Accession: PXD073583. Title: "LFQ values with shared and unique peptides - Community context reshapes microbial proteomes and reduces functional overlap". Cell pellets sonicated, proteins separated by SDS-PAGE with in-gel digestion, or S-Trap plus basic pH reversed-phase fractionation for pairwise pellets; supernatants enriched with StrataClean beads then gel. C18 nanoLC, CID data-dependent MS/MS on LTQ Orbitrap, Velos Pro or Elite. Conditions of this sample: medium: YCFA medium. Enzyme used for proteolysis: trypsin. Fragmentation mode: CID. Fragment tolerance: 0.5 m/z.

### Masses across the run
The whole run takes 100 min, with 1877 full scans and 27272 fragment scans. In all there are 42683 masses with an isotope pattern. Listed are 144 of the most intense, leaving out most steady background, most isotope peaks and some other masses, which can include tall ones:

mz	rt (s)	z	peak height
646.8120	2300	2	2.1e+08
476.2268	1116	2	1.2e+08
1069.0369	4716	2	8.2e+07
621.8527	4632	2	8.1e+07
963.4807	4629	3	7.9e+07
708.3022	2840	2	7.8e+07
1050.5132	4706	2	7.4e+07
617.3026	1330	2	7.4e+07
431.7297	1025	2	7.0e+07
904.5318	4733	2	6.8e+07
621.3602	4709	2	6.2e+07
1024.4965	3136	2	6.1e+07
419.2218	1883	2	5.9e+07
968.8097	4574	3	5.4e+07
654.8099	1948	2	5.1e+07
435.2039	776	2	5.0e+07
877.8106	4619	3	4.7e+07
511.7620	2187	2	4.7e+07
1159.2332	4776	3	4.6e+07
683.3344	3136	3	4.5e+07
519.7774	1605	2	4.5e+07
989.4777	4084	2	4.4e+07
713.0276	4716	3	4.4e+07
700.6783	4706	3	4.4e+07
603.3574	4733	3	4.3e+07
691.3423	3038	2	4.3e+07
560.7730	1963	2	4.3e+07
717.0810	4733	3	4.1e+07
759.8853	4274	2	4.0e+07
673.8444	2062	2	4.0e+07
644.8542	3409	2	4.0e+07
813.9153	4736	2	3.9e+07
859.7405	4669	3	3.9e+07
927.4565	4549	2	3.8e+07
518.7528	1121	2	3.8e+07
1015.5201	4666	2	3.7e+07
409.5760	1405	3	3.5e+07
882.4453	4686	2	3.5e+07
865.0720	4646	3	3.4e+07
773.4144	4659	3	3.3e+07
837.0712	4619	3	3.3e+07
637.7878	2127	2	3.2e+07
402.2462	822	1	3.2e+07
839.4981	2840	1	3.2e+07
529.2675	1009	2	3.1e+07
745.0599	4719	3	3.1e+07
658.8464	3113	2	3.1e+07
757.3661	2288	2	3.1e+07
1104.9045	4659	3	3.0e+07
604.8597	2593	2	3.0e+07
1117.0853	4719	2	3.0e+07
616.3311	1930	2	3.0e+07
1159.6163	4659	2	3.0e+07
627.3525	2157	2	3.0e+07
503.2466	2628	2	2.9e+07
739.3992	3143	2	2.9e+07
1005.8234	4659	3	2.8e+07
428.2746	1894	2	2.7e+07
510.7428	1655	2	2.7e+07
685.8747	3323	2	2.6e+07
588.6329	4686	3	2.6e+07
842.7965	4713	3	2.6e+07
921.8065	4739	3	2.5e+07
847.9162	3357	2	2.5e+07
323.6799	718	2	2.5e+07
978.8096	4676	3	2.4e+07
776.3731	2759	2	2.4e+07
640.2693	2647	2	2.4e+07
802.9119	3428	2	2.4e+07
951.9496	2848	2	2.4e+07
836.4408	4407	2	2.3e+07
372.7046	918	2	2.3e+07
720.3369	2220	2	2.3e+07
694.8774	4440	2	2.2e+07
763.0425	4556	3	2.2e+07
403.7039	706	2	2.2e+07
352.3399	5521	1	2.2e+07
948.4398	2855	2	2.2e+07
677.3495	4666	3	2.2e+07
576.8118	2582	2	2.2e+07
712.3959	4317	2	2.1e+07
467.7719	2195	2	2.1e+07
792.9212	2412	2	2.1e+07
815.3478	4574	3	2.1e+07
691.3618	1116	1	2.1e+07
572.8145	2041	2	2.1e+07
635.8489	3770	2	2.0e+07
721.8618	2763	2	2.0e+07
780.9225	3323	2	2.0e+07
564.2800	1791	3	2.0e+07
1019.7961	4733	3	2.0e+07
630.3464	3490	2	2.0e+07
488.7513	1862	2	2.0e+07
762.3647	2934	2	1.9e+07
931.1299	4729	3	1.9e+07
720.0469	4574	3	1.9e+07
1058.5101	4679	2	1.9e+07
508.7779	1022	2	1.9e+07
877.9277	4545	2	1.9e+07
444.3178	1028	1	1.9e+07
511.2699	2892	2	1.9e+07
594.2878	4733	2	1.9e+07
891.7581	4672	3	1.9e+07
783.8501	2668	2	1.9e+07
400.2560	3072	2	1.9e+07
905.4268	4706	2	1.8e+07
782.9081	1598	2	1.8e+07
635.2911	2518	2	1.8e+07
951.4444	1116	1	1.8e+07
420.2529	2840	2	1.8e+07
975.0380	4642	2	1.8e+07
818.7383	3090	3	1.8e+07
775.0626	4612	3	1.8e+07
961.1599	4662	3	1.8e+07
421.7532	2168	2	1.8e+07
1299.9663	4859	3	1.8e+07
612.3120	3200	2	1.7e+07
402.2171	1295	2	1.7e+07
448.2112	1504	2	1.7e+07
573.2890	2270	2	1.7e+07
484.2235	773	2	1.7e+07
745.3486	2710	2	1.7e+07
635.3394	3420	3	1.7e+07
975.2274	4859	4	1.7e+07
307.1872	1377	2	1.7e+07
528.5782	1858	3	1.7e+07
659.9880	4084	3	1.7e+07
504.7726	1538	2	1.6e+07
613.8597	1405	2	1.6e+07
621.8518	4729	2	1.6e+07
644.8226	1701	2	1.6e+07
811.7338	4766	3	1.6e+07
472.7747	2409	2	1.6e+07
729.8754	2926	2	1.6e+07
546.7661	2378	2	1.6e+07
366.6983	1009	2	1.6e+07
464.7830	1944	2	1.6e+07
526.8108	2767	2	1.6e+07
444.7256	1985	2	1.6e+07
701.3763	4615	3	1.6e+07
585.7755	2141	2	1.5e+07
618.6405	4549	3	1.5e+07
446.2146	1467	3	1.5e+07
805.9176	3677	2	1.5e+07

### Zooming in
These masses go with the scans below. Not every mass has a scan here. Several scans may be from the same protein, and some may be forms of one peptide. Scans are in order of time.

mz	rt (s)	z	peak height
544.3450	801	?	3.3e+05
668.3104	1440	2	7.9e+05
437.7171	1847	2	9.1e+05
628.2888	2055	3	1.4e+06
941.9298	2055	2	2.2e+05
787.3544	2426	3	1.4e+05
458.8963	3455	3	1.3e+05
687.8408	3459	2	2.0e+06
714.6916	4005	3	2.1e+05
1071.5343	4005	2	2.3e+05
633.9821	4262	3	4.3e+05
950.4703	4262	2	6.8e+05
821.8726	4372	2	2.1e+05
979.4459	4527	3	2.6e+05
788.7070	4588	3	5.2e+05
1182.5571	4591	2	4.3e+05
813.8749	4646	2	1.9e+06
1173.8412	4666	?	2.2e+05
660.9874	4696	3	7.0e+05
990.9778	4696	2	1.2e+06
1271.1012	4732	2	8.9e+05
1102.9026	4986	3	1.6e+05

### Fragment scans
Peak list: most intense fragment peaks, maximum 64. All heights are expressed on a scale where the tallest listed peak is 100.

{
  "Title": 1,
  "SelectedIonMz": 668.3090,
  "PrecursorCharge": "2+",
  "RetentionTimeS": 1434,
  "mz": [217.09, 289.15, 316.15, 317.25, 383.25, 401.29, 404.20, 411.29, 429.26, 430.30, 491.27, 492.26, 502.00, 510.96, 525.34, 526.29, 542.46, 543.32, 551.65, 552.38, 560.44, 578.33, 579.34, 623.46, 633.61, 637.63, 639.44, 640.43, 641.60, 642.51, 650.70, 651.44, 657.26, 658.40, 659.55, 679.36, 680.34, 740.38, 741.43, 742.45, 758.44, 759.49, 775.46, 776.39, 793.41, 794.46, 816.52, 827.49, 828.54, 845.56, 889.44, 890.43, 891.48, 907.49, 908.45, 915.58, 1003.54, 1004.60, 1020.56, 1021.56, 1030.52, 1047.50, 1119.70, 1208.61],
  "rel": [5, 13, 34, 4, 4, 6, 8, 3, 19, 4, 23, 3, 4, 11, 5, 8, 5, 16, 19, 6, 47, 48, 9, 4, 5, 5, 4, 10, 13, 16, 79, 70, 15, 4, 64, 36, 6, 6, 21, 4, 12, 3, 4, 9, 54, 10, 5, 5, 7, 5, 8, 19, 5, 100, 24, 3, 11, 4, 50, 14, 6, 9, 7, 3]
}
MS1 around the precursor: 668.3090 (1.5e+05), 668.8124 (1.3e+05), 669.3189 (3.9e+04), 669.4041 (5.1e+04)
Proposed peptides:
  TDVLNNTSSDNR	0.99
Peak annotations:
217.09: b2+
289.15: y2+
316.15: b3+
401.29: a4+
404.20: y3+
411.29: b4-H2O+
429.26: b4+
430.30: b4+ 13C
491.27: y4+
492.26: y4+ 13C
510.96: y9++
525.34: b5-H2O+
526.29: b5-NH3+
543.32: b5+
560.44: y10++
578.33: y5+
579.34: y5+ 13C
639.44: b6-H2O+
640.43: b6-NH3+
657.26: b6+
658.40: b6+ 13C
659.55: p-H2O++
679.36: y6+
680.34: y6+ 13C
740.38: b7-H2O+
741.43: b7-NH3+
742.45: b7-NH3+ 13C
758.44: b7+
759.49: b7+ 13C
775.46: y7-H2O+
776.39: y7-NH3+
793.41: y7+
794.46: y7+ 13C
827.49: b8-H2O+
828.54: b8-NH3+
845.56: b8+
889.44: y8-H2O+
890.43: y8-NH3+
891.48: y8-NH3+ 13C
907.49: y8+
908.45: y8+ 13C
915.58: b9-NH3+
1003.54: y9-NH3+
1004.60: y9-NH3+ 13C
1020.56: y9+
1021.56: y9+ 13C
1030.52: b10-NH3+
1047.50: b10+
1119.70: y10+

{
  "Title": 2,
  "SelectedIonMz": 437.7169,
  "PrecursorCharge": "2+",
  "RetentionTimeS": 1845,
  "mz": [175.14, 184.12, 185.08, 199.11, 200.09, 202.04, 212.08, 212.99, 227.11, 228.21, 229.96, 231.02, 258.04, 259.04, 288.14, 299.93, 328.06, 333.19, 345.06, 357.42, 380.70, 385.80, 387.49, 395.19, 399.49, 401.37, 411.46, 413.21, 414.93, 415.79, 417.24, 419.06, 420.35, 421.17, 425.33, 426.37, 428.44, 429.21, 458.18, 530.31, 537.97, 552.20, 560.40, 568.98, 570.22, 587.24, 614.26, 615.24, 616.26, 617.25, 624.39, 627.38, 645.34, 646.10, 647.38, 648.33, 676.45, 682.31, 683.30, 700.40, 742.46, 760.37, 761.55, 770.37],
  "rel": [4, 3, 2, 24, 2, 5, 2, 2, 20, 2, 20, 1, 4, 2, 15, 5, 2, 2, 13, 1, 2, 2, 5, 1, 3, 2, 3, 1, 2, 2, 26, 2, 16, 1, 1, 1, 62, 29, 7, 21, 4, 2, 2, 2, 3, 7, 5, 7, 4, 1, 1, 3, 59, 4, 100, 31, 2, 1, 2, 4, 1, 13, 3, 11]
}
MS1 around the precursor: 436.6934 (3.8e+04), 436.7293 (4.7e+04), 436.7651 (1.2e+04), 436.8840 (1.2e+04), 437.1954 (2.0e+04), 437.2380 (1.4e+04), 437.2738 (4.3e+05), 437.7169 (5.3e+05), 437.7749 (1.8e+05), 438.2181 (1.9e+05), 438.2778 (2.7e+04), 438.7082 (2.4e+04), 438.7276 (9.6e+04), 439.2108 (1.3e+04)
Proposed peptides:
  NDDLEIR	0.99
Peak annotations:
175.14: y1+
202.04: a2+
212.08: b2-H2O+
212.99: b2-NH3+
229.96: b2+
288.14: y2+
345.06: b3+
417.24: y3+
428.44: p-H2O++
458.18: b4+
530.31: y4+
570.22: b5-NH3+
587.24: b5+
627.38: y5-H2O+
645.34: y5+
700.40: b6+
760.37: y6+
761.55: y6+ 13C

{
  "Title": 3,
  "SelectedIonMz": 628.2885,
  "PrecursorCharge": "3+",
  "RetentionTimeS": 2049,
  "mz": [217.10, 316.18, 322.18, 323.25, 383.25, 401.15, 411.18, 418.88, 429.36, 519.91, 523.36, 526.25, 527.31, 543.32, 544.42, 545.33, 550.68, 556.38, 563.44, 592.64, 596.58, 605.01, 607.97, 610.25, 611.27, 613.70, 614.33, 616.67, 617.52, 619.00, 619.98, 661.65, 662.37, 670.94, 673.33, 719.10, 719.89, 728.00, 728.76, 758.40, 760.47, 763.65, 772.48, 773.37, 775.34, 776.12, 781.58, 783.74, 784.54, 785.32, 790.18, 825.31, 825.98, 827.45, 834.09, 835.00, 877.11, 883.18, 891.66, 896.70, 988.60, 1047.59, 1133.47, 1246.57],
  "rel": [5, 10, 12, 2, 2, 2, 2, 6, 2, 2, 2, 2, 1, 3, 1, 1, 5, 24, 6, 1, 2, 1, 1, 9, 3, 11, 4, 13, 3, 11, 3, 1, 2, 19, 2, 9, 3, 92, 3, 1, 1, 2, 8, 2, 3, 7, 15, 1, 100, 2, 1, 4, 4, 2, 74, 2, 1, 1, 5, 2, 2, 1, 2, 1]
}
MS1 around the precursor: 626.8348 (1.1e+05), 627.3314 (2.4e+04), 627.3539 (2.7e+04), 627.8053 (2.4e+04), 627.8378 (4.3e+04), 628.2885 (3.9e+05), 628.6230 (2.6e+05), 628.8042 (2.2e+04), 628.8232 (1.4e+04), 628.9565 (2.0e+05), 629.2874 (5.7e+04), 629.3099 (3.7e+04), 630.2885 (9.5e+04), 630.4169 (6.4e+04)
Compared with scan 1, this peptide measures about 547.24 Da heavier. Recurring here: that scan's b2+, b3+, b4+ and b5+. Moved by the same mass, divided by the ion's charge: that scan's y9++ to 784.54 (y13++ here), y10++ to 834.09 (y14++ here).
Proposed peptides:
  TDVLNNTSSDNREDFR	0.99
Peak annotations:
217.10: b2+
316.18: b3+
322.18: y2+
418.88: y6++
429.36: b4+
519.91: y8++
523.36: y13+++
526.25: b5-NH3+
543.32: b5+
556.38: y14+++
563.44: y9++
613.70: y10++
670.94: y11++
719.10: y12-H2O++
728.00: y12++
772.48: b14-H2O++
775.34: y13-H2O++
781.58: b14++
784.54: y13++
834.09: y14++
891.66: y15++

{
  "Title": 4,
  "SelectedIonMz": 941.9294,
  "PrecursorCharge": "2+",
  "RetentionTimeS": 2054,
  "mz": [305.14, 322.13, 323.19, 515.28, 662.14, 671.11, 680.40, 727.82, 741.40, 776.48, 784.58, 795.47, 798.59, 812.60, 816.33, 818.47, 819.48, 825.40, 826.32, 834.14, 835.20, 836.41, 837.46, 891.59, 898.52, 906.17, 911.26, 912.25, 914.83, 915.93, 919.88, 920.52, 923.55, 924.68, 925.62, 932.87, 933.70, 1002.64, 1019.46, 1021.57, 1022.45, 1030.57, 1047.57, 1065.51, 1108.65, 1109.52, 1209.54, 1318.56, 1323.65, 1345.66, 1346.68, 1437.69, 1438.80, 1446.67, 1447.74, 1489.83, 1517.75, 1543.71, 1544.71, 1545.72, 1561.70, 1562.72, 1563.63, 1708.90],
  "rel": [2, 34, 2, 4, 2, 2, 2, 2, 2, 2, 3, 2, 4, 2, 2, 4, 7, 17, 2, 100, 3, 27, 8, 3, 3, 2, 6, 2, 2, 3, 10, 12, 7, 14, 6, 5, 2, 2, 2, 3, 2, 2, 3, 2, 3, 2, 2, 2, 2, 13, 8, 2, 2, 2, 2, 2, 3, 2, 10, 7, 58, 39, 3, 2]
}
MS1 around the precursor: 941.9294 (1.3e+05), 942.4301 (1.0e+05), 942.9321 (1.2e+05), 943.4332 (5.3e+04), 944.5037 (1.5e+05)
Same neutral mass as scan 3, at another charge and at about the same time. The peaks in common include that scan's y2+, y11++, y13++, y14++ and y15++.
Proposed peptides:
  TDVLNNTSSDNREDFR	0.99
Peak annotations:
305.14: y2-NH3+
322.13: y2+
515.28: a5+
671.11: y11++
741.40: b7-NH3+
784.58: y13++
818.47: y6-H2O+
819.48: y6-NH3+
834.14: y14++
836.41: y6+
837.46: y6+ 13C
891.59: y15++
932.87: p-H2O++
1021.57: y8-NH3+
1022.45: y8-NH3+ 13C
1030.57: b10-NH3+
1047.57: b10+
1209.54: y10-NH3+
1446.67: b13+
1447.74: b13+ 13C
1543.71: b14-H2O+
1544.71: b14-NH3+
1545.72: b14-NH3+ 13C
1561.70: b14+
1562.72: b14+ 13C
1708.90: b15+

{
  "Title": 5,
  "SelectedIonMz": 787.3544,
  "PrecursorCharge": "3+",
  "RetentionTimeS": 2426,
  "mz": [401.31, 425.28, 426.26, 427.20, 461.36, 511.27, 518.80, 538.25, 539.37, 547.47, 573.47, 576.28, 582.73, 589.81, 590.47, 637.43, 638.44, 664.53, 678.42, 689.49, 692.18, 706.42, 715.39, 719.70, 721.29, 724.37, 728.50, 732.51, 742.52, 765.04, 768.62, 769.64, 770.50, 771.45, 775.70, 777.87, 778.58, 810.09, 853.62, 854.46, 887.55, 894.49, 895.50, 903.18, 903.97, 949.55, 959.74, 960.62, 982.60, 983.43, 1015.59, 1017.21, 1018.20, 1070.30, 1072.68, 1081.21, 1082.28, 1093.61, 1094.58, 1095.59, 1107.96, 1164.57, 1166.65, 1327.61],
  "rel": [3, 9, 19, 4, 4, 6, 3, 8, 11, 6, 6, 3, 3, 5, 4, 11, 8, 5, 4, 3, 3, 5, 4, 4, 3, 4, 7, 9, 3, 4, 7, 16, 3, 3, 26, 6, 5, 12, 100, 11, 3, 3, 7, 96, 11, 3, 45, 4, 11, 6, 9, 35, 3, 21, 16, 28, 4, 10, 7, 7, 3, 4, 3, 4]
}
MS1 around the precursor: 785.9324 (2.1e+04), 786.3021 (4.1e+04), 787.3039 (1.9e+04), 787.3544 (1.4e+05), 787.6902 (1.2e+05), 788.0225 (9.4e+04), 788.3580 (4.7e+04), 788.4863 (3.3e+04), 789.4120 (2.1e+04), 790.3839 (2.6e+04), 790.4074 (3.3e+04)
Proposed peptides:
  QAQDLVSYQYAGSDEDEKEGK	0.99
Peak annotations:
425.28: b4-H2O+
426.26: b4-NH3+
427.20: b4-NH3+ 13C
461.36: y4+
538.25: b5-H2O+ or y10-H2O++
547.47: y10++
582.73: y11++
637.43: b6-H2O+
664.53: y12++
706.42: b13++
724.37: b7-H2O+
728.50: y13++
742.52: b7+
810.09: y14++
853.62: y15++
903.18: y16++
949.55: y8+
959.74: y17++
1015.59: b9-H2O+
1017.21: y18++
1081.21: y19++
1093.61: y10+
1094.58: y10+ 13C
1164.57: y11+
1327.61: y12+

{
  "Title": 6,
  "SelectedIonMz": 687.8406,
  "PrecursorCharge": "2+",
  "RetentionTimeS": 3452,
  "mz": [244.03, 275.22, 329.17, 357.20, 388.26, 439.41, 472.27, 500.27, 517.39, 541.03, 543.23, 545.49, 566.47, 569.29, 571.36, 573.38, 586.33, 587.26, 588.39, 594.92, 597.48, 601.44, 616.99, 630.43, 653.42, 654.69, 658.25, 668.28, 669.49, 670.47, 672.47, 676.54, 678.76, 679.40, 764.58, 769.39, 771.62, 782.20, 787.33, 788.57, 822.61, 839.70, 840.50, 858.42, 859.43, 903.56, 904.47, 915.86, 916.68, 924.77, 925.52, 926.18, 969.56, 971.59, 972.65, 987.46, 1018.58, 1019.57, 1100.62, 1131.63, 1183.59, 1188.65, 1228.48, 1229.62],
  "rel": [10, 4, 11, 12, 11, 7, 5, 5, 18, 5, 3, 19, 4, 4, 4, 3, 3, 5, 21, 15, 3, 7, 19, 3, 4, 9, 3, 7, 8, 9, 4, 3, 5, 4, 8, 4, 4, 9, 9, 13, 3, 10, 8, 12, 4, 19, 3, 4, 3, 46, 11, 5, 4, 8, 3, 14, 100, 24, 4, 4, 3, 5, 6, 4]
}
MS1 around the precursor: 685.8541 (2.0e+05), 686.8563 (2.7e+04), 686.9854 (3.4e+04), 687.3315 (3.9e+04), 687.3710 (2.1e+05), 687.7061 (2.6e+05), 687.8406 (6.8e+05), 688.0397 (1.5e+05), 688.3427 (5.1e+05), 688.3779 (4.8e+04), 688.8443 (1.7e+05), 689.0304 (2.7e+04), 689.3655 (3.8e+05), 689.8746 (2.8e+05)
Proposed peptides:
  DAGIDDVTAELQK	0.99
Peak annotations:
244.03: b3+
275.22: y2+
329.17: a4+
357.20: b4+
388.26: y3+
472.27: b5+
500.27: y4-NH3+
517.39: y4+
566.47: y10++
569.29: b6-H2O+
571.36: y5-NH3+
587.26: b6+
588.39: y5+
594.92: y11++
630.43: y12++
668.28: b7-H2O+
672.47: y6-NH3+
769.39: b8-H2O+
787.33: b8+
788.57: y7+
858.42: b9+
859.43: b9+ 13C
903.56: y8+
904.47: y8+ 13C
969.56: b10-H2O+
987.46: b10+
1018.58: y9+
1019.57: y9+ 13C
1100.62: b11+
1131.63: y10+
1188.65: y11+
1228.48: b12+
1229.62: b12+ 13C

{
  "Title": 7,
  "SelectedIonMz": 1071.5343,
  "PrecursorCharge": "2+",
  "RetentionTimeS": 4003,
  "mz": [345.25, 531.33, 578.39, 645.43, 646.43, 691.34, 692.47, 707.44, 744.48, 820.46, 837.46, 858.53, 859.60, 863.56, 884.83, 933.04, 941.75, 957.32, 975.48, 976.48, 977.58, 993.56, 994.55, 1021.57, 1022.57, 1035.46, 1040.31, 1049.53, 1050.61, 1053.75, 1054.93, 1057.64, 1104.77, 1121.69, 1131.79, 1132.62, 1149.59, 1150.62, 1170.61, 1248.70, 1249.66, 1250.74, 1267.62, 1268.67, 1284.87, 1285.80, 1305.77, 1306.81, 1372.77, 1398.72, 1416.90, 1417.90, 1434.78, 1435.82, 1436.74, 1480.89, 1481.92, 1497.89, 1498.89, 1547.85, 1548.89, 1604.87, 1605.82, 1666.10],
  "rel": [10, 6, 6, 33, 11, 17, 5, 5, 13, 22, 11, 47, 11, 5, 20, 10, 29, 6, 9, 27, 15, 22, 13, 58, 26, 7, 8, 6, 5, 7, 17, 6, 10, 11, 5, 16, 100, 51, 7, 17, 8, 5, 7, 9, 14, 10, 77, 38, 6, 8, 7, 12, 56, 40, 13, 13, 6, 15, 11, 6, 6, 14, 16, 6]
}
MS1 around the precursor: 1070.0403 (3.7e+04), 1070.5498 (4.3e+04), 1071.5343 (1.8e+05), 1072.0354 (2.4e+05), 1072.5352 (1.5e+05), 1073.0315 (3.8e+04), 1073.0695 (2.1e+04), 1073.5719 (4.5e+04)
Proposed peptides:
  LFNYGIEGVQYNVNADGLR	0.99
Peak annotations:
345.25: y3+
531.33: y5+
578.39: b5-NH3+
645.43: y6+
646.43: y6+ 13C
691.34: b6-NH3+
692.47: b6-NH3+ 13C
744.48: y7+
820.46: b7-NH3+
837.46: b7+
858.53: y8+
859.60: y8+ 13C
884.83: y16++
941.75: y17++
975.48: b9-H2O+
976.48: b9-NH3+
977.58: b9-NH3+ 13C
993.56: b9+
994.55: b9+ 13C
1021.57: y9+
1022.57: y9+ 13C
1121.69: b10+
1132.62: y10-NH3+
1149.59: y10+
1150.62: y10+ 13C
1248.70: y11+
1249.66: y11+ 13C
1267.62: b11-NH3+
1305.77: y12+
1306.81: y12+ 13C
1398.72: b12+
1416.90: y13-H2O+
1434.78: y13+
1435.82: y13+ 13C
1480.89: b13-NH3+
1481.92: b13-NH3+ 13C
1497.89: b13+
1498.89: b13+ 13C
1547.85: y14+
1548.89: y14+ 13C
1604.87: y15+
1605.82: y15+ 13C

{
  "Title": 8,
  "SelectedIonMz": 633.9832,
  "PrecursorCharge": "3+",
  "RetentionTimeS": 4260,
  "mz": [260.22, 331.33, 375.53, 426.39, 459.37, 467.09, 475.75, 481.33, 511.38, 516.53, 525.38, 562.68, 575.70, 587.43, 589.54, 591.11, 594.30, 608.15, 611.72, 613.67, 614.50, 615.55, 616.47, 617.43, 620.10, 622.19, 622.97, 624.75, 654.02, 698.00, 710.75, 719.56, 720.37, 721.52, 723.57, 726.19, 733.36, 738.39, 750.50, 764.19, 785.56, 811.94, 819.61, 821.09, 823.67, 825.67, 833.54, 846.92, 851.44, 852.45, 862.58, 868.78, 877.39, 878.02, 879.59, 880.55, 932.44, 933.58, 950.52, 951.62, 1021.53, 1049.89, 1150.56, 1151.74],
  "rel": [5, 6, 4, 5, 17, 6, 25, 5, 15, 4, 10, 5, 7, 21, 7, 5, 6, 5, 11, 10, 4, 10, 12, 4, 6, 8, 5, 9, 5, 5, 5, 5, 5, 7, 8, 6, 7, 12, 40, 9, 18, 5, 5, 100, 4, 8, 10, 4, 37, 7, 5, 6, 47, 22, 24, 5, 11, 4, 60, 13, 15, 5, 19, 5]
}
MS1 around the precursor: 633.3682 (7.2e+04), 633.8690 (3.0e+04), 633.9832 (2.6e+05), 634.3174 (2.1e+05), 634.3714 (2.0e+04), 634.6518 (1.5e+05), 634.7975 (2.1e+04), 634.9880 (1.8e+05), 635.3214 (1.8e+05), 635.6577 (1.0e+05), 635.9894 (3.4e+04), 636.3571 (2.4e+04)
Proposed peptides:
  YSGTAEEIVAEYQQALK	0.99
Peak annotations:
260.22: y2+
331.33: y3+
426.39: b8++
459.37: y4+
475.75: b9++ or y8++
511.38: b10++
525.38: y9++
587.43: y5+
721.52: b13++
738.39: b7+
750.50: y6+
785.56: b14++
811.94: b15-H2O++
821.09: b15++
825.67: y15++
851.44: b8+
852.45: b8+ 13C
862.58: y7-NH3+
877.39: b16++
879.59: y7+
880.55: y7+ 13C
950.52: y8+ or b9+
1021.53: b10+
1150.56: b11+
1151.74: b11+ 13C

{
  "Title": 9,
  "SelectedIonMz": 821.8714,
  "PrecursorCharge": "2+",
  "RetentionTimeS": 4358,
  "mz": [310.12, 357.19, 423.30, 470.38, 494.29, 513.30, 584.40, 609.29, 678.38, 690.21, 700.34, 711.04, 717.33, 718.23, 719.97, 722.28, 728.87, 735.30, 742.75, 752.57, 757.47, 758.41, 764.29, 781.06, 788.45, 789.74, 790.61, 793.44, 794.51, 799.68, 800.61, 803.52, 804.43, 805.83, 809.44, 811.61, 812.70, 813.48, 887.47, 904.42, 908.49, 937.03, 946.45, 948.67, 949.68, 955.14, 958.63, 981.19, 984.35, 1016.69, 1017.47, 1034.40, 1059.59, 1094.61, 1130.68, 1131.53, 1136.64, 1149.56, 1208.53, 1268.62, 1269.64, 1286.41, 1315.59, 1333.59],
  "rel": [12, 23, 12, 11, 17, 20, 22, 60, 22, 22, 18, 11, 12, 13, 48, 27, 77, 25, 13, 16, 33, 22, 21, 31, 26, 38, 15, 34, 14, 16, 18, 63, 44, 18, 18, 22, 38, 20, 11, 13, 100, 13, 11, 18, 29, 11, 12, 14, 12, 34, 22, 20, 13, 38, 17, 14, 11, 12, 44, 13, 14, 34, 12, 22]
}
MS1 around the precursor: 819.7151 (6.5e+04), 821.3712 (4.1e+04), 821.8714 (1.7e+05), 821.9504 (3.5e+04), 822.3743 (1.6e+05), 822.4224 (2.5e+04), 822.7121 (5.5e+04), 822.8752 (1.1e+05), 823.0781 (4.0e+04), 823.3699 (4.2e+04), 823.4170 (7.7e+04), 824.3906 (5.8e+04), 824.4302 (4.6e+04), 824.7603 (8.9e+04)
Proposed peptides:
  DATM(ox)NWDAIDALYK	0.99
Peak annotations:
310.12: y2+
423.30: y3+
494.29: y4+
609.29: y5+
678.38: y11++
717.33: b6-H2O+
718.23: b6-NH3+
722.28: y6+
728.87: y12++
735.30: b6+
793.44: y7+
794.51: y7+ 13C
812.70: p-H2O++
908.49: y8+
1034.40: b9+
1094.61: y9+
1149.56: b10+
1208.53: y10+
1315.59: b12-H2O+
1333.59: b12+

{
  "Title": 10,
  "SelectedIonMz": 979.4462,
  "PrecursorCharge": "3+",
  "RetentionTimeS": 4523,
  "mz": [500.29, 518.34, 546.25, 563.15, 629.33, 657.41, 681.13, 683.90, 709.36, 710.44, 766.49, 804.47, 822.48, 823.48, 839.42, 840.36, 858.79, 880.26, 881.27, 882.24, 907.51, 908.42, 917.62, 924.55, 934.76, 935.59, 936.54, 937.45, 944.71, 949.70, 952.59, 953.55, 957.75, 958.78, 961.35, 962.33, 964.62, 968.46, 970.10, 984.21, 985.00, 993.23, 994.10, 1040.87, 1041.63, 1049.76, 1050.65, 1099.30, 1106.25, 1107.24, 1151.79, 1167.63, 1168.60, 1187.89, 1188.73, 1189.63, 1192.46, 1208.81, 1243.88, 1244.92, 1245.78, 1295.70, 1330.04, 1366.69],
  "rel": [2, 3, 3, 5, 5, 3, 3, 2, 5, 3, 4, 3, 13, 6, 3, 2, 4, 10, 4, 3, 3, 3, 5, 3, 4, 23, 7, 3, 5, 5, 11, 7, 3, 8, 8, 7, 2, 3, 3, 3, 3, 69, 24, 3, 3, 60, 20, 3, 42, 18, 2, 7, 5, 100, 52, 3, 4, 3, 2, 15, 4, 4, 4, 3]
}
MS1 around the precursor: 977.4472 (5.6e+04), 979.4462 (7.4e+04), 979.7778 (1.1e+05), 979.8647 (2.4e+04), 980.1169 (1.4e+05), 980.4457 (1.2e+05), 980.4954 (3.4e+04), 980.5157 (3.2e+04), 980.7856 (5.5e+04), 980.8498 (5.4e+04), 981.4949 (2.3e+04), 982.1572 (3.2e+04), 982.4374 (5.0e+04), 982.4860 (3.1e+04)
Proposed peptides:
  YDGNIYLIPEDNYAQWTNHGFSYR	0.99
Peak annotations:
546.25: b5-NH3+
563.15: b5+
629.33: y5+
709.36: b6-NH3+
710.44: b6-NH3+ 13C
766.49: y6+
822.48: y13++ or b7-NH3+
839.42: b7+
880.26: y14++ or y7+
935.59: b8-NH3+ or y15-H2O++
952.59: b8+
953.55: b8+ 13C
993.23: y16++
1049.76: y17++
1106.25: y18++
1167.63: y9+
1168.60: y9+ 13C
1187.89: y19++
1295.70: y10+
1366.69: y11+

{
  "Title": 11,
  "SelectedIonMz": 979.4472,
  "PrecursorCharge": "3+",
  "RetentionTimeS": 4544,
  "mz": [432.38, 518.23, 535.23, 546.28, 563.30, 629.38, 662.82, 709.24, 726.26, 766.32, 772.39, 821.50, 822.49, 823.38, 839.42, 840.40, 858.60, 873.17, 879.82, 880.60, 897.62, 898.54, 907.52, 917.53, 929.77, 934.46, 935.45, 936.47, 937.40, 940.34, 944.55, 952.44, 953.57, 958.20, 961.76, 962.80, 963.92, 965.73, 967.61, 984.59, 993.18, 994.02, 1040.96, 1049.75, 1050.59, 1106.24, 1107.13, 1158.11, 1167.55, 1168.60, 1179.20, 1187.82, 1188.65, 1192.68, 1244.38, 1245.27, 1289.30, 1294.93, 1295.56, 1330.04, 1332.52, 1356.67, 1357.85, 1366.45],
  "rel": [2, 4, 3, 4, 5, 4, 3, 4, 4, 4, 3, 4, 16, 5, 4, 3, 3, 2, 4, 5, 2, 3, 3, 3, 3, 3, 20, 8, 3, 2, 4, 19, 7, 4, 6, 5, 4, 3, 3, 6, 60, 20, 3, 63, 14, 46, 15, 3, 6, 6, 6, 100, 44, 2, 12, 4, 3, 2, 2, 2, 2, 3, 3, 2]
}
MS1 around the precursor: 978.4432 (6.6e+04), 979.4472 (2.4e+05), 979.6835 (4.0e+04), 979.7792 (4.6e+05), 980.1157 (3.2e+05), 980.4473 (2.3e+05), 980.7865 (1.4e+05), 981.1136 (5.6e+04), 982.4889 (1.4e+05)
The same precursor as scan 10 and at about the same time. Recurring here: that scan's y5+, y6+, y9+, y10+, y16++, y17++, y18++ and y19++.
Proposed peptides:
  YDGNIYLIPEDNYAQWTNHGFSYR	0.99
Peak annotations:
546.28: b5-NH3+
563.30: b5+
629.38: y5+
726.26: b6+
766.32: y6+
822.49: y13++ or b7-NH3+
839.42: b7+
935.45: b8-NH3+ or y15-H2O++
944.55: y15++
952.44: b8+
953.57: b8+ 13C
993.18: y16++
1049.75: y17++
1106.24: y18++
1167.55: y9+
1168.60: y9+ 13C
1187.82: y19++
1244.38: y20++
1295.56: y10+

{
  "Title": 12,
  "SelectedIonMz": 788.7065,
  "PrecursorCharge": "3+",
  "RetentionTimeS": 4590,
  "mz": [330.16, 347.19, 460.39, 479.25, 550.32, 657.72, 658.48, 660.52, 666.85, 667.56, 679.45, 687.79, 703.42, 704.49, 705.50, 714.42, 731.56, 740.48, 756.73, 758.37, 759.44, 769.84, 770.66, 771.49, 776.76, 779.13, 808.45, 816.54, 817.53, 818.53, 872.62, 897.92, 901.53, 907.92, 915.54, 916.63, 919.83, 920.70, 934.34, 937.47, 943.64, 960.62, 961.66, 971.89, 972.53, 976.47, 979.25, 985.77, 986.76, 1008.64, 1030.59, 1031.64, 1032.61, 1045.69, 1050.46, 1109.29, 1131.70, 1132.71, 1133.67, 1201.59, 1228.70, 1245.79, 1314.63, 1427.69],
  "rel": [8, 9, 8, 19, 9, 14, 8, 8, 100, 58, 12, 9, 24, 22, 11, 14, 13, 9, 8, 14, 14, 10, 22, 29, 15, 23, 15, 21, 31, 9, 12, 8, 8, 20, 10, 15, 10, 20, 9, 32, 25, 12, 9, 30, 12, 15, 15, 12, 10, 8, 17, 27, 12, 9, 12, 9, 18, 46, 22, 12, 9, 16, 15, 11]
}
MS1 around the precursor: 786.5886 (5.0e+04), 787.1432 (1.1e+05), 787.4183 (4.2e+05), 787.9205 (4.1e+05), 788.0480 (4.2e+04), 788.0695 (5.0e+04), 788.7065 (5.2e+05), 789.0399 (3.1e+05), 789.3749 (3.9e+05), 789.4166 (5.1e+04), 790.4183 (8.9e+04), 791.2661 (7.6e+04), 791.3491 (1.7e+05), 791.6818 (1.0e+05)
Proposed peptides:
  ELGLTEEEANDLLEEEAGFQK	0.99
Peak annotations:
479.25: y4+
550.32: y5+
657.72: b12++
679.45: y6+
714.42: b13++
779.13: b14++
808.45: y7+
901.53: b8+
907.92: b16++
937.47: y8+
943.64: b17++
971.89: b18++
972.53: b9+
976.47: y17++
1045.69: b19++
1050.46: y9+
1201.59: b11+
1314.63: b12+
1427.69: b13+

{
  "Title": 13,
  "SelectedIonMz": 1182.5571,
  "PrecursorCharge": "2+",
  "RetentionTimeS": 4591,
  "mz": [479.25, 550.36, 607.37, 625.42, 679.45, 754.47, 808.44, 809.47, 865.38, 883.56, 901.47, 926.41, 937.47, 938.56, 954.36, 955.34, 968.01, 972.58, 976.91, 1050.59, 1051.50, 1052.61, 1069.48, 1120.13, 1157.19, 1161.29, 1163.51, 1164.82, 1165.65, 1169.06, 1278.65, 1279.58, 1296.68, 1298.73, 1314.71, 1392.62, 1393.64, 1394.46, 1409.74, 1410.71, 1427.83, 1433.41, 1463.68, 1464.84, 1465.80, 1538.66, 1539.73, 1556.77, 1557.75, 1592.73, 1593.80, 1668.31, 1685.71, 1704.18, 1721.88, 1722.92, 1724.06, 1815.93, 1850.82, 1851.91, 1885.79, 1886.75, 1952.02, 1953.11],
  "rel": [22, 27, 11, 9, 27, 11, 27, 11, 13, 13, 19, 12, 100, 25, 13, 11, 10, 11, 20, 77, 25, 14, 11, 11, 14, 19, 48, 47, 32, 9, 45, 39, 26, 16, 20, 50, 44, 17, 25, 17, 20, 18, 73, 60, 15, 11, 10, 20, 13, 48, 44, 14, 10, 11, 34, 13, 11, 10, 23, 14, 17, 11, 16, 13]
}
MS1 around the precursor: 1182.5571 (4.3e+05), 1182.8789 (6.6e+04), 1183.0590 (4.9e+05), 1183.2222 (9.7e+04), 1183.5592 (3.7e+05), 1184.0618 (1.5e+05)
Same neutral mass as scan 12, at another charge and at about the same time. The peaks in common include that scan's b12+, b13+, y4+, y5+, y6+, y7+, y8+ and y9+.
Proposed peptides:
  ELGLTEEEANDLLEEEAGFQK	0.99
Peak annotations:
479.25: y4+
550.36: y5+
625.42: b6-H2O+
679.45: y6+
754.47: b7-H2O+
808.44: y7+
809.47: y7+ 13C
883.56: b8-H2O+
901.47: b8+
926.41: y16++
937.47: y8+
938.56: y8+ 13C
972.58: b9+
1050.59: y9+
1051.50: y9+ 13C
1069.48: b10-NH3+
1163.51: y10+
1278.65: y11+
1279.58: y11+ 13C
1296.68: b12-H2O+
1314.71: b12+
1392.62: y12+
1393.64: y12+ 13C
1409.74: b13-H2O+
1427.83: b13+
1463.68: y13+
1464.84: y13+ 13C
1538.66: b14-H2O+
1556.77: b14+
1557.75: b14+ 13C
1592.73: y14+
1593.80: y14+ 13C
1685.71: b15+
1721.88: y15+
1722.92: y15+ 13C
1850.82: y16+
1851.91: y16+ 13C
1885.79: b17+
1886.75: b17+ 13C
1952.02: y17+
1953.11: y17+ 13C

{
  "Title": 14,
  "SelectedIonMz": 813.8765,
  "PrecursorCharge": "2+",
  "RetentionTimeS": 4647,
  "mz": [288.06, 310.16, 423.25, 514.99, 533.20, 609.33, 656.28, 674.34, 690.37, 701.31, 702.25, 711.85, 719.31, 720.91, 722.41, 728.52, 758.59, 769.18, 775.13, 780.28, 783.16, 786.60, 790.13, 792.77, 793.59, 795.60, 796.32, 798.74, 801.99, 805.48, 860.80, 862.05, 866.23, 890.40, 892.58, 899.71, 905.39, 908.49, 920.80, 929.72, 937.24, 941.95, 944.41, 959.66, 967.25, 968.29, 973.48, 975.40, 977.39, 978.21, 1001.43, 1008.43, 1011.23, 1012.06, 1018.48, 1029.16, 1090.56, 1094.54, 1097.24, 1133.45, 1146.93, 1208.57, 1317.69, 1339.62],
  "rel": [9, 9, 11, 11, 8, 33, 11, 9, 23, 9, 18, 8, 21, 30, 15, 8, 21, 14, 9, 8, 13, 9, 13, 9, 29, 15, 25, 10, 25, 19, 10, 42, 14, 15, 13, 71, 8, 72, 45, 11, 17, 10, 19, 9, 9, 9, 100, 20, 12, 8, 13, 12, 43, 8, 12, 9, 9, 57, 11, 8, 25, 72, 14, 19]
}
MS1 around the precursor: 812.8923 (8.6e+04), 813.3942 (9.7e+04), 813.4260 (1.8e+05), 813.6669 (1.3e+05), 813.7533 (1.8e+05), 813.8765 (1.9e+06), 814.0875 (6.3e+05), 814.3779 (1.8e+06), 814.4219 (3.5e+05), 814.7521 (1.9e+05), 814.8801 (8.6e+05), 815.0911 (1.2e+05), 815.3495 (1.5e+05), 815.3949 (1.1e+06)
Compared with scan 9, the neutral mass is about 15.99 Da lighter. Shared peaks include that scan's y2+, y3+, y5+, y6+, y7+, y8+, y9+ and y10+. Moved by the same mass, divided by the ion's charge: scan 9's b6+ to 719.31, b9+ to 1018.48, b10+ to 1133.45, b12+ to 1317.69, y12++ to 720.91.
Proposed peptides:
  DATMNWDAIDALYK	0.99
Peak annotations:
288.06: b3+
310.16: y2+
423.25: y3+
533.20: b5+
609.33: y5+
701.31: b6-H2O+
702.25: b6-NH3+
719.31: b6+
720.91: y12++
722.41: y6+
793.59: y7+
905.39: b8+
908.49: y8+
1001.43: b9-NH3+
1018.48: b9+
1094.54: y9+
1133.45: b10+
1208.57: y10+
1317.69: b12+
1339.62: y11+

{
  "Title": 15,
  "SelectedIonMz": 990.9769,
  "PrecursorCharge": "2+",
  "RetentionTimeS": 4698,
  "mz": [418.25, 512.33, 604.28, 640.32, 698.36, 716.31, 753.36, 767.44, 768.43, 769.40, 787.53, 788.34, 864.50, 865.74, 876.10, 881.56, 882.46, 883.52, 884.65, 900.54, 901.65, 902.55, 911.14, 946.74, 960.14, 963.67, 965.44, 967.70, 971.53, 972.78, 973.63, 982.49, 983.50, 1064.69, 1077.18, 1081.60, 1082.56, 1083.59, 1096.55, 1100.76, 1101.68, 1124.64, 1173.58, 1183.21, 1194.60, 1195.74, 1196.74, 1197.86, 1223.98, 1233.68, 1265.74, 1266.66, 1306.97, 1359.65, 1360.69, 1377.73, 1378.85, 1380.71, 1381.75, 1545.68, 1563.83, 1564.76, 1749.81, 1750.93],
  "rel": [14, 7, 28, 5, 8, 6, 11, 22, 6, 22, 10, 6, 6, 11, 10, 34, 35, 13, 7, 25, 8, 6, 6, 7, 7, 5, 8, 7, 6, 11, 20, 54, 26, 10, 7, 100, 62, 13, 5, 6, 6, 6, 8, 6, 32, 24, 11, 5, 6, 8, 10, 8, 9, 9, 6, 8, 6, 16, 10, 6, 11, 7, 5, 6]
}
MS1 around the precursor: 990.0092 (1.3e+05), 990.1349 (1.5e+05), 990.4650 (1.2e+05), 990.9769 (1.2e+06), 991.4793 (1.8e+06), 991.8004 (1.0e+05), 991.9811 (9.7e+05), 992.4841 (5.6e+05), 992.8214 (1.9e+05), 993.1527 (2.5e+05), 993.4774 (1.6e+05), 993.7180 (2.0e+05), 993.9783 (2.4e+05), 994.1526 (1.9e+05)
Proposed peptides:
  ETIADADAIVTNYWWGR	0.99
Peak annotations:
418.25: y3+
512.33: b5-H2O+
604.28: y4+
698.36: b7-H2O+
716.31: b7+
767.44: y5+
768.43: y5+ 13C
769.40: b8-H2O+
787.53: b8+
788.34: b8+ 13C
864.50: y6-NH3+
876.10: y15++
881.56: y6+
882.46: b9-H2O+
883.52: b9-H2O+ 13C
900.54: b9+
901.65: b9+ 13C
965.44: y7-NH3+
971.53: a10+
1081.60: y8+
1082.56: y8+ 13C
1100.76: b11+
1194.60: y9+
1195.74: y9+ 13C
1265.74: y10+
1266.66: y10+ 13C
1359.65: b13-H2O+
1377.73: b13+
1378.85: b13+ 13C
1380.71: y11+
1381.75: y11+ 13C
1545.68: b14-H2O+
1563.83: b14+
1564.76: b14+ 13C
1749.81: b15+

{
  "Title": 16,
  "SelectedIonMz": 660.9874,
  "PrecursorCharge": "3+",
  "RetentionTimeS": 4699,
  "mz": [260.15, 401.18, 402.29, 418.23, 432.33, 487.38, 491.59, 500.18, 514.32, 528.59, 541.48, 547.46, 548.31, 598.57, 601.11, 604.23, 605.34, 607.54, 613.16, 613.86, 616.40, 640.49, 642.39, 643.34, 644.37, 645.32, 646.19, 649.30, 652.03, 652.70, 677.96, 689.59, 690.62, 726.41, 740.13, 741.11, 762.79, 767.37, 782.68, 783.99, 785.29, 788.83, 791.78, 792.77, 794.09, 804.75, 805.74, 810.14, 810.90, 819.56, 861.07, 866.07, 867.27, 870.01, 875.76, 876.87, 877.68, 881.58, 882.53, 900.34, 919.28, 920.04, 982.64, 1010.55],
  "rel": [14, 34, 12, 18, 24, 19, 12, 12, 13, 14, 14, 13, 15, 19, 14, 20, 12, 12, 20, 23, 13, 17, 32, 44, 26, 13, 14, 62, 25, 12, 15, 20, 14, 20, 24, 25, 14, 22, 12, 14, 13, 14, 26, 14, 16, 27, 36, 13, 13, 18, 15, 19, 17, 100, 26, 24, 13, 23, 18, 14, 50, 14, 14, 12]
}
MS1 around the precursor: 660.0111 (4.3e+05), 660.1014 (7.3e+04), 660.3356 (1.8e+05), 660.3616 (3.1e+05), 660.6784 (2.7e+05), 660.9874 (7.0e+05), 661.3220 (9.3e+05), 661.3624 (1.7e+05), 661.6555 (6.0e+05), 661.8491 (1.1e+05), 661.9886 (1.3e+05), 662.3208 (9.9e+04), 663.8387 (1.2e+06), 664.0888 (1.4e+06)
The same neutral mass as scan 15, at another charge and at about the same time. Recurring here: scan 15's b9+, y3+, y4+, y5+ and y6+.
Proposed peptides:
  ETIADADAIVTNYWWGR	0.99
Peak annotations:
401.18: y3-NH3+
402.29: y3-NH3+ 13C
418.23: y3+
500.18: b10++
541.48: y8++
604.23: y4+
689.59: b13++
726.41: y12++
767.37: y5+
782.68: b14++
783.99: y13++
819.56: y14++
875.76: b15++ or y15++
881.58: y6+
900.34: b9+
982.64: y7+

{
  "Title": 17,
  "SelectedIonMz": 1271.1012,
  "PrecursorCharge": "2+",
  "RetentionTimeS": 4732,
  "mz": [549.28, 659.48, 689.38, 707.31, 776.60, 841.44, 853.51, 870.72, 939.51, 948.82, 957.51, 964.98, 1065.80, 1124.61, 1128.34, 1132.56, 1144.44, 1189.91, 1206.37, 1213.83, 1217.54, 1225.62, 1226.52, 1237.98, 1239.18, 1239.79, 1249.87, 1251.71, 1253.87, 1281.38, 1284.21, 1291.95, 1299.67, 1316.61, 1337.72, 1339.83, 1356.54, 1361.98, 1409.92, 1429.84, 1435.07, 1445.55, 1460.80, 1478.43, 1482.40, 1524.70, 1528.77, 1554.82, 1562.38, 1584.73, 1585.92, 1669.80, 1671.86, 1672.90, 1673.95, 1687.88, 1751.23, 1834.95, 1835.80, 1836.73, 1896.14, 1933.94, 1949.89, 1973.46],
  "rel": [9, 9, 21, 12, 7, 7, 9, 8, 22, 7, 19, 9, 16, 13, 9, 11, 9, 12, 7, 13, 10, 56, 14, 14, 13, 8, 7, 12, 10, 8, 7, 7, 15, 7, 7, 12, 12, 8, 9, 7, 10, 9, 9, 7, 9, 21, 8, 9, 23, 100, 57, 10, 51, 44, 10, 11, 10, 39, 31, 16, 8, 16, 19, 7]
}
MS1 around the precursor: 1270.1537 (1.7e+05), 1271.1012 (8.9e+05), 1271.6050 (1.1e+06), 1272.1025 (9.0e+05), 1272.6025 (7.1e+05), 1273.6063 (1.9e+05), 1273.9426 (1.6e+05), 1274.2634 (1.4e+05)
Proposed peptides:
  DDLYTVYSPYVTDTDSLVEFAK	0.90
Peak annotations:
689.38: b6-H2O+ or y6-NH3+
707.31: b6+
776.60: y7-NH3+
939.51: b8-H2O+
957.51: b8+
1124.61: y10+
1213.83: y21++
1217.54: b10+
1225.62: y11+
1226.52: y11+ 13C
1316.61: b11+
1584.73: y14+
1585.92: y14+ 13C
1671.86: y15+
1672.90: y15+ 13C
1834.95: y16+
1933.94: y17+

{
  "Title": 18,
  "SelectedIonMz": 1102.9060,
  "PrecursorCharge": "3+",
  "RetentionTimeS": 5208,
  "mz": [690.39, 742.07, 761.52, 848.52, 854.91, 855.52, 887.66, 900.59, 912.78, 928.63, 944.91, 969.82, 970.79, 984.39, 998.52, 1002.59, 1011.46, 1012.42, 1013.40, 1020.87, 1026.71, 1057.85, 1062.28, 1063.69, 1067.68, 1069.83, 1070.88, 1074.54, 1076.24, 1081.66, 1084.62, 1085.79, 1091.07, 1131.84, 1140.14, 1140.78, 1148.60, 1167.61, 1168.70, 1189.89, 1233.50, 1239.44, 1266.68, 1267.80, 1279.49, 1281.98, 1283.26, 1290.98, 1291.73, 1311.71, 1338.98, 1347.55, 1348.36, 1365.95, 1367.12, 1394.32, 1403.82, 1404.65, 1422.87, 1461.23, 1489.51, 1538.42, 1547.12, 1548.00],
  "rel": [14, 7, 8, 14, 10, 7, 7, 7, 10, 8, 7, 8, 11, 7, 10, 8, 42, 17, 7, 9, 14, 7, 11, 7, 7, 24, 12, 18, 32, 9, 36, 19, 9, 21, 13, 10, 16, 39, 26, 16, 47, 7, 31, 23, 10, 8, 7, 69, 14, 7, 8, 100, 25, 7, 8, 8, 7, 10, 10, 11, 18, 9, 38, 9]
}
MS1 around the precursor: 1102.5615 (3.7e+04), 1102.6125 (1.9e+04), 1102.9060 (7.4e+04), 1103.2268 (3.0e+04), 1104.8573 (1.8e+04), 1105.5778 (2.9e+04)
Proposed peptides: unidentified

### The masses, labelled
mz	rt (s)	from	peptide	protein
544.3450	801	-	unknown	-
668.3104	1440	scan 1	TDVLNNTSSDNR	ABC-type glycerol-3-phosphate transport system, substrate-binding protein (A0A1M5QET9)
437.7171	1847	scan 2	NDDLEIR	ABC-type glycerol-3-phosphate transport system, substrate-binding protein (A0A1M5QET9)
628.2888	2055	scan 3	TDVLNNTSSDNREDFR	ABC-type glycerol-3-phosphate transport system, substrate-binding protein (A0A1M5QET9)
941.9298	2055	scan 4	TDVLNNTSSDNREDFR	ABC-type glycerol-3-phosphate transport system, substrate-binding protein (A0A1M5QET9)
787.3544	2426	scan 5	QAQDLVSYQYAGSDEDEKEGK	Methyltransferase domain-containing protein (A0A1M5ZVN8)
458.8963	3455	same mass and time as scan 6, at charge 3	DAGIDDVTAELQK	ABC-type glycerol-3-phosphate transport system, substrate-binding protein (A0A1M5QET9)
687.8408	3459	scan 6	DAGIDDVTAELQK	ABC-type glycerol-3-phosphate transport system, substrate-binding protein (A0A1M5QET9)
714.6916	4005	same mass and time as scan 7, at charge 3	LFNYGIEGVQYNVNADGLR	ABC-type glycerol-3-phosphate transport system, substrate-binding protein (A0A1M5QET9)
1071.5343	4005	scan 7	LFNYGIEGVQYNVNADGLR	ABC-type glycerol-3-phosphate transport system, substrate-binding protein (A0A1M5QET9)
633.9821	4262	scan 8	YSGTAEEIVAEYQQALK	ABC-type glycerol-3-phosphate transport system, substrate-binding protein (A0A1M5QET9)
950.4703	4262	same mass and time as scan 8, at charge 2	YSGTAEEIVAEYQQALK	ABC-type glycerol-3-phosphate transport system, substrate-binding protein (A0A1M5QET9)
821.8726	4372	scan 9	DATM(ox)NWDAIDALYK	ABC-type glycerol-3-phosphate transport system, substrate-binding protein (A0A1M5QET9)
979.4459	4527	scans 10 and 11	YDGNIYLIPEDNYAQWTNHGFSYR	ABC-type glycerol-3-phosphate transport system, substrate-binding protein (A0A1M5QET9)
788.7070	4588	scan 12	ELGLTEEEANDLLEEEAGFQK	Methyltransferase domain-containing protein (A0A1M5ZVN8)
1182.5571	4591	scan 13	ELGLTEEEANDLLEEEAGFQK	Methyltransferase domain-containing protein (A0A1M5ZVN8)
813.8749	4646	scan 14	DATMNWDAIDALYK	ABC-type glycerol-3-phosphate transport system, substrate-binding protein (A0A1M5QET9)
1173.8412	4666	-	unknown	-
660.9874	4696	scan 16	ETIADADAIVTNYWWGR	ABC-type glycerol-3-phosphate transport system, substrate-binding protein (A0A1M5QET9)
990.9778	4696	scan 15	ETIADADAIVTNYWWGR	ABC-type glycerol-3-phosphate transport system, substrate-binding protein (A0A1M5QET9)
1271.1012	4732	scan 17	DDLYTVYSPYVTDTDSLVEFAK	ABC-type glycerol-3-phosphate transport system, substrate-binding protein (A0A1M5QET9)
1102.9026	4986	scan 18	unknown	-

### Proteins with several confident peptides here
- Scans 1, 2, 3, 4, 6, 7, 8, 9, 10, 11, 14, 15, 16 and 17: 10 peptides of ABC-type glycerol-3-phosphate transport system, substrate-binding protein (SAMN02745229_00289, A0A1M5QET9, Butyrivibrio fibrisolvens). These scans cover residues 156-179, 253-274, 287-302, 388-444 and 488-517 of its 524 residues.
- Scans 5, 12 and 13: 2 peptides of Methyltransferase domain-containing protein (SAMN02745229_02741, A0A1M5ZVN8, Butyrivibrio fibrisolvens). These scans cover residues 492-512 and 676-696 of its 723 residues.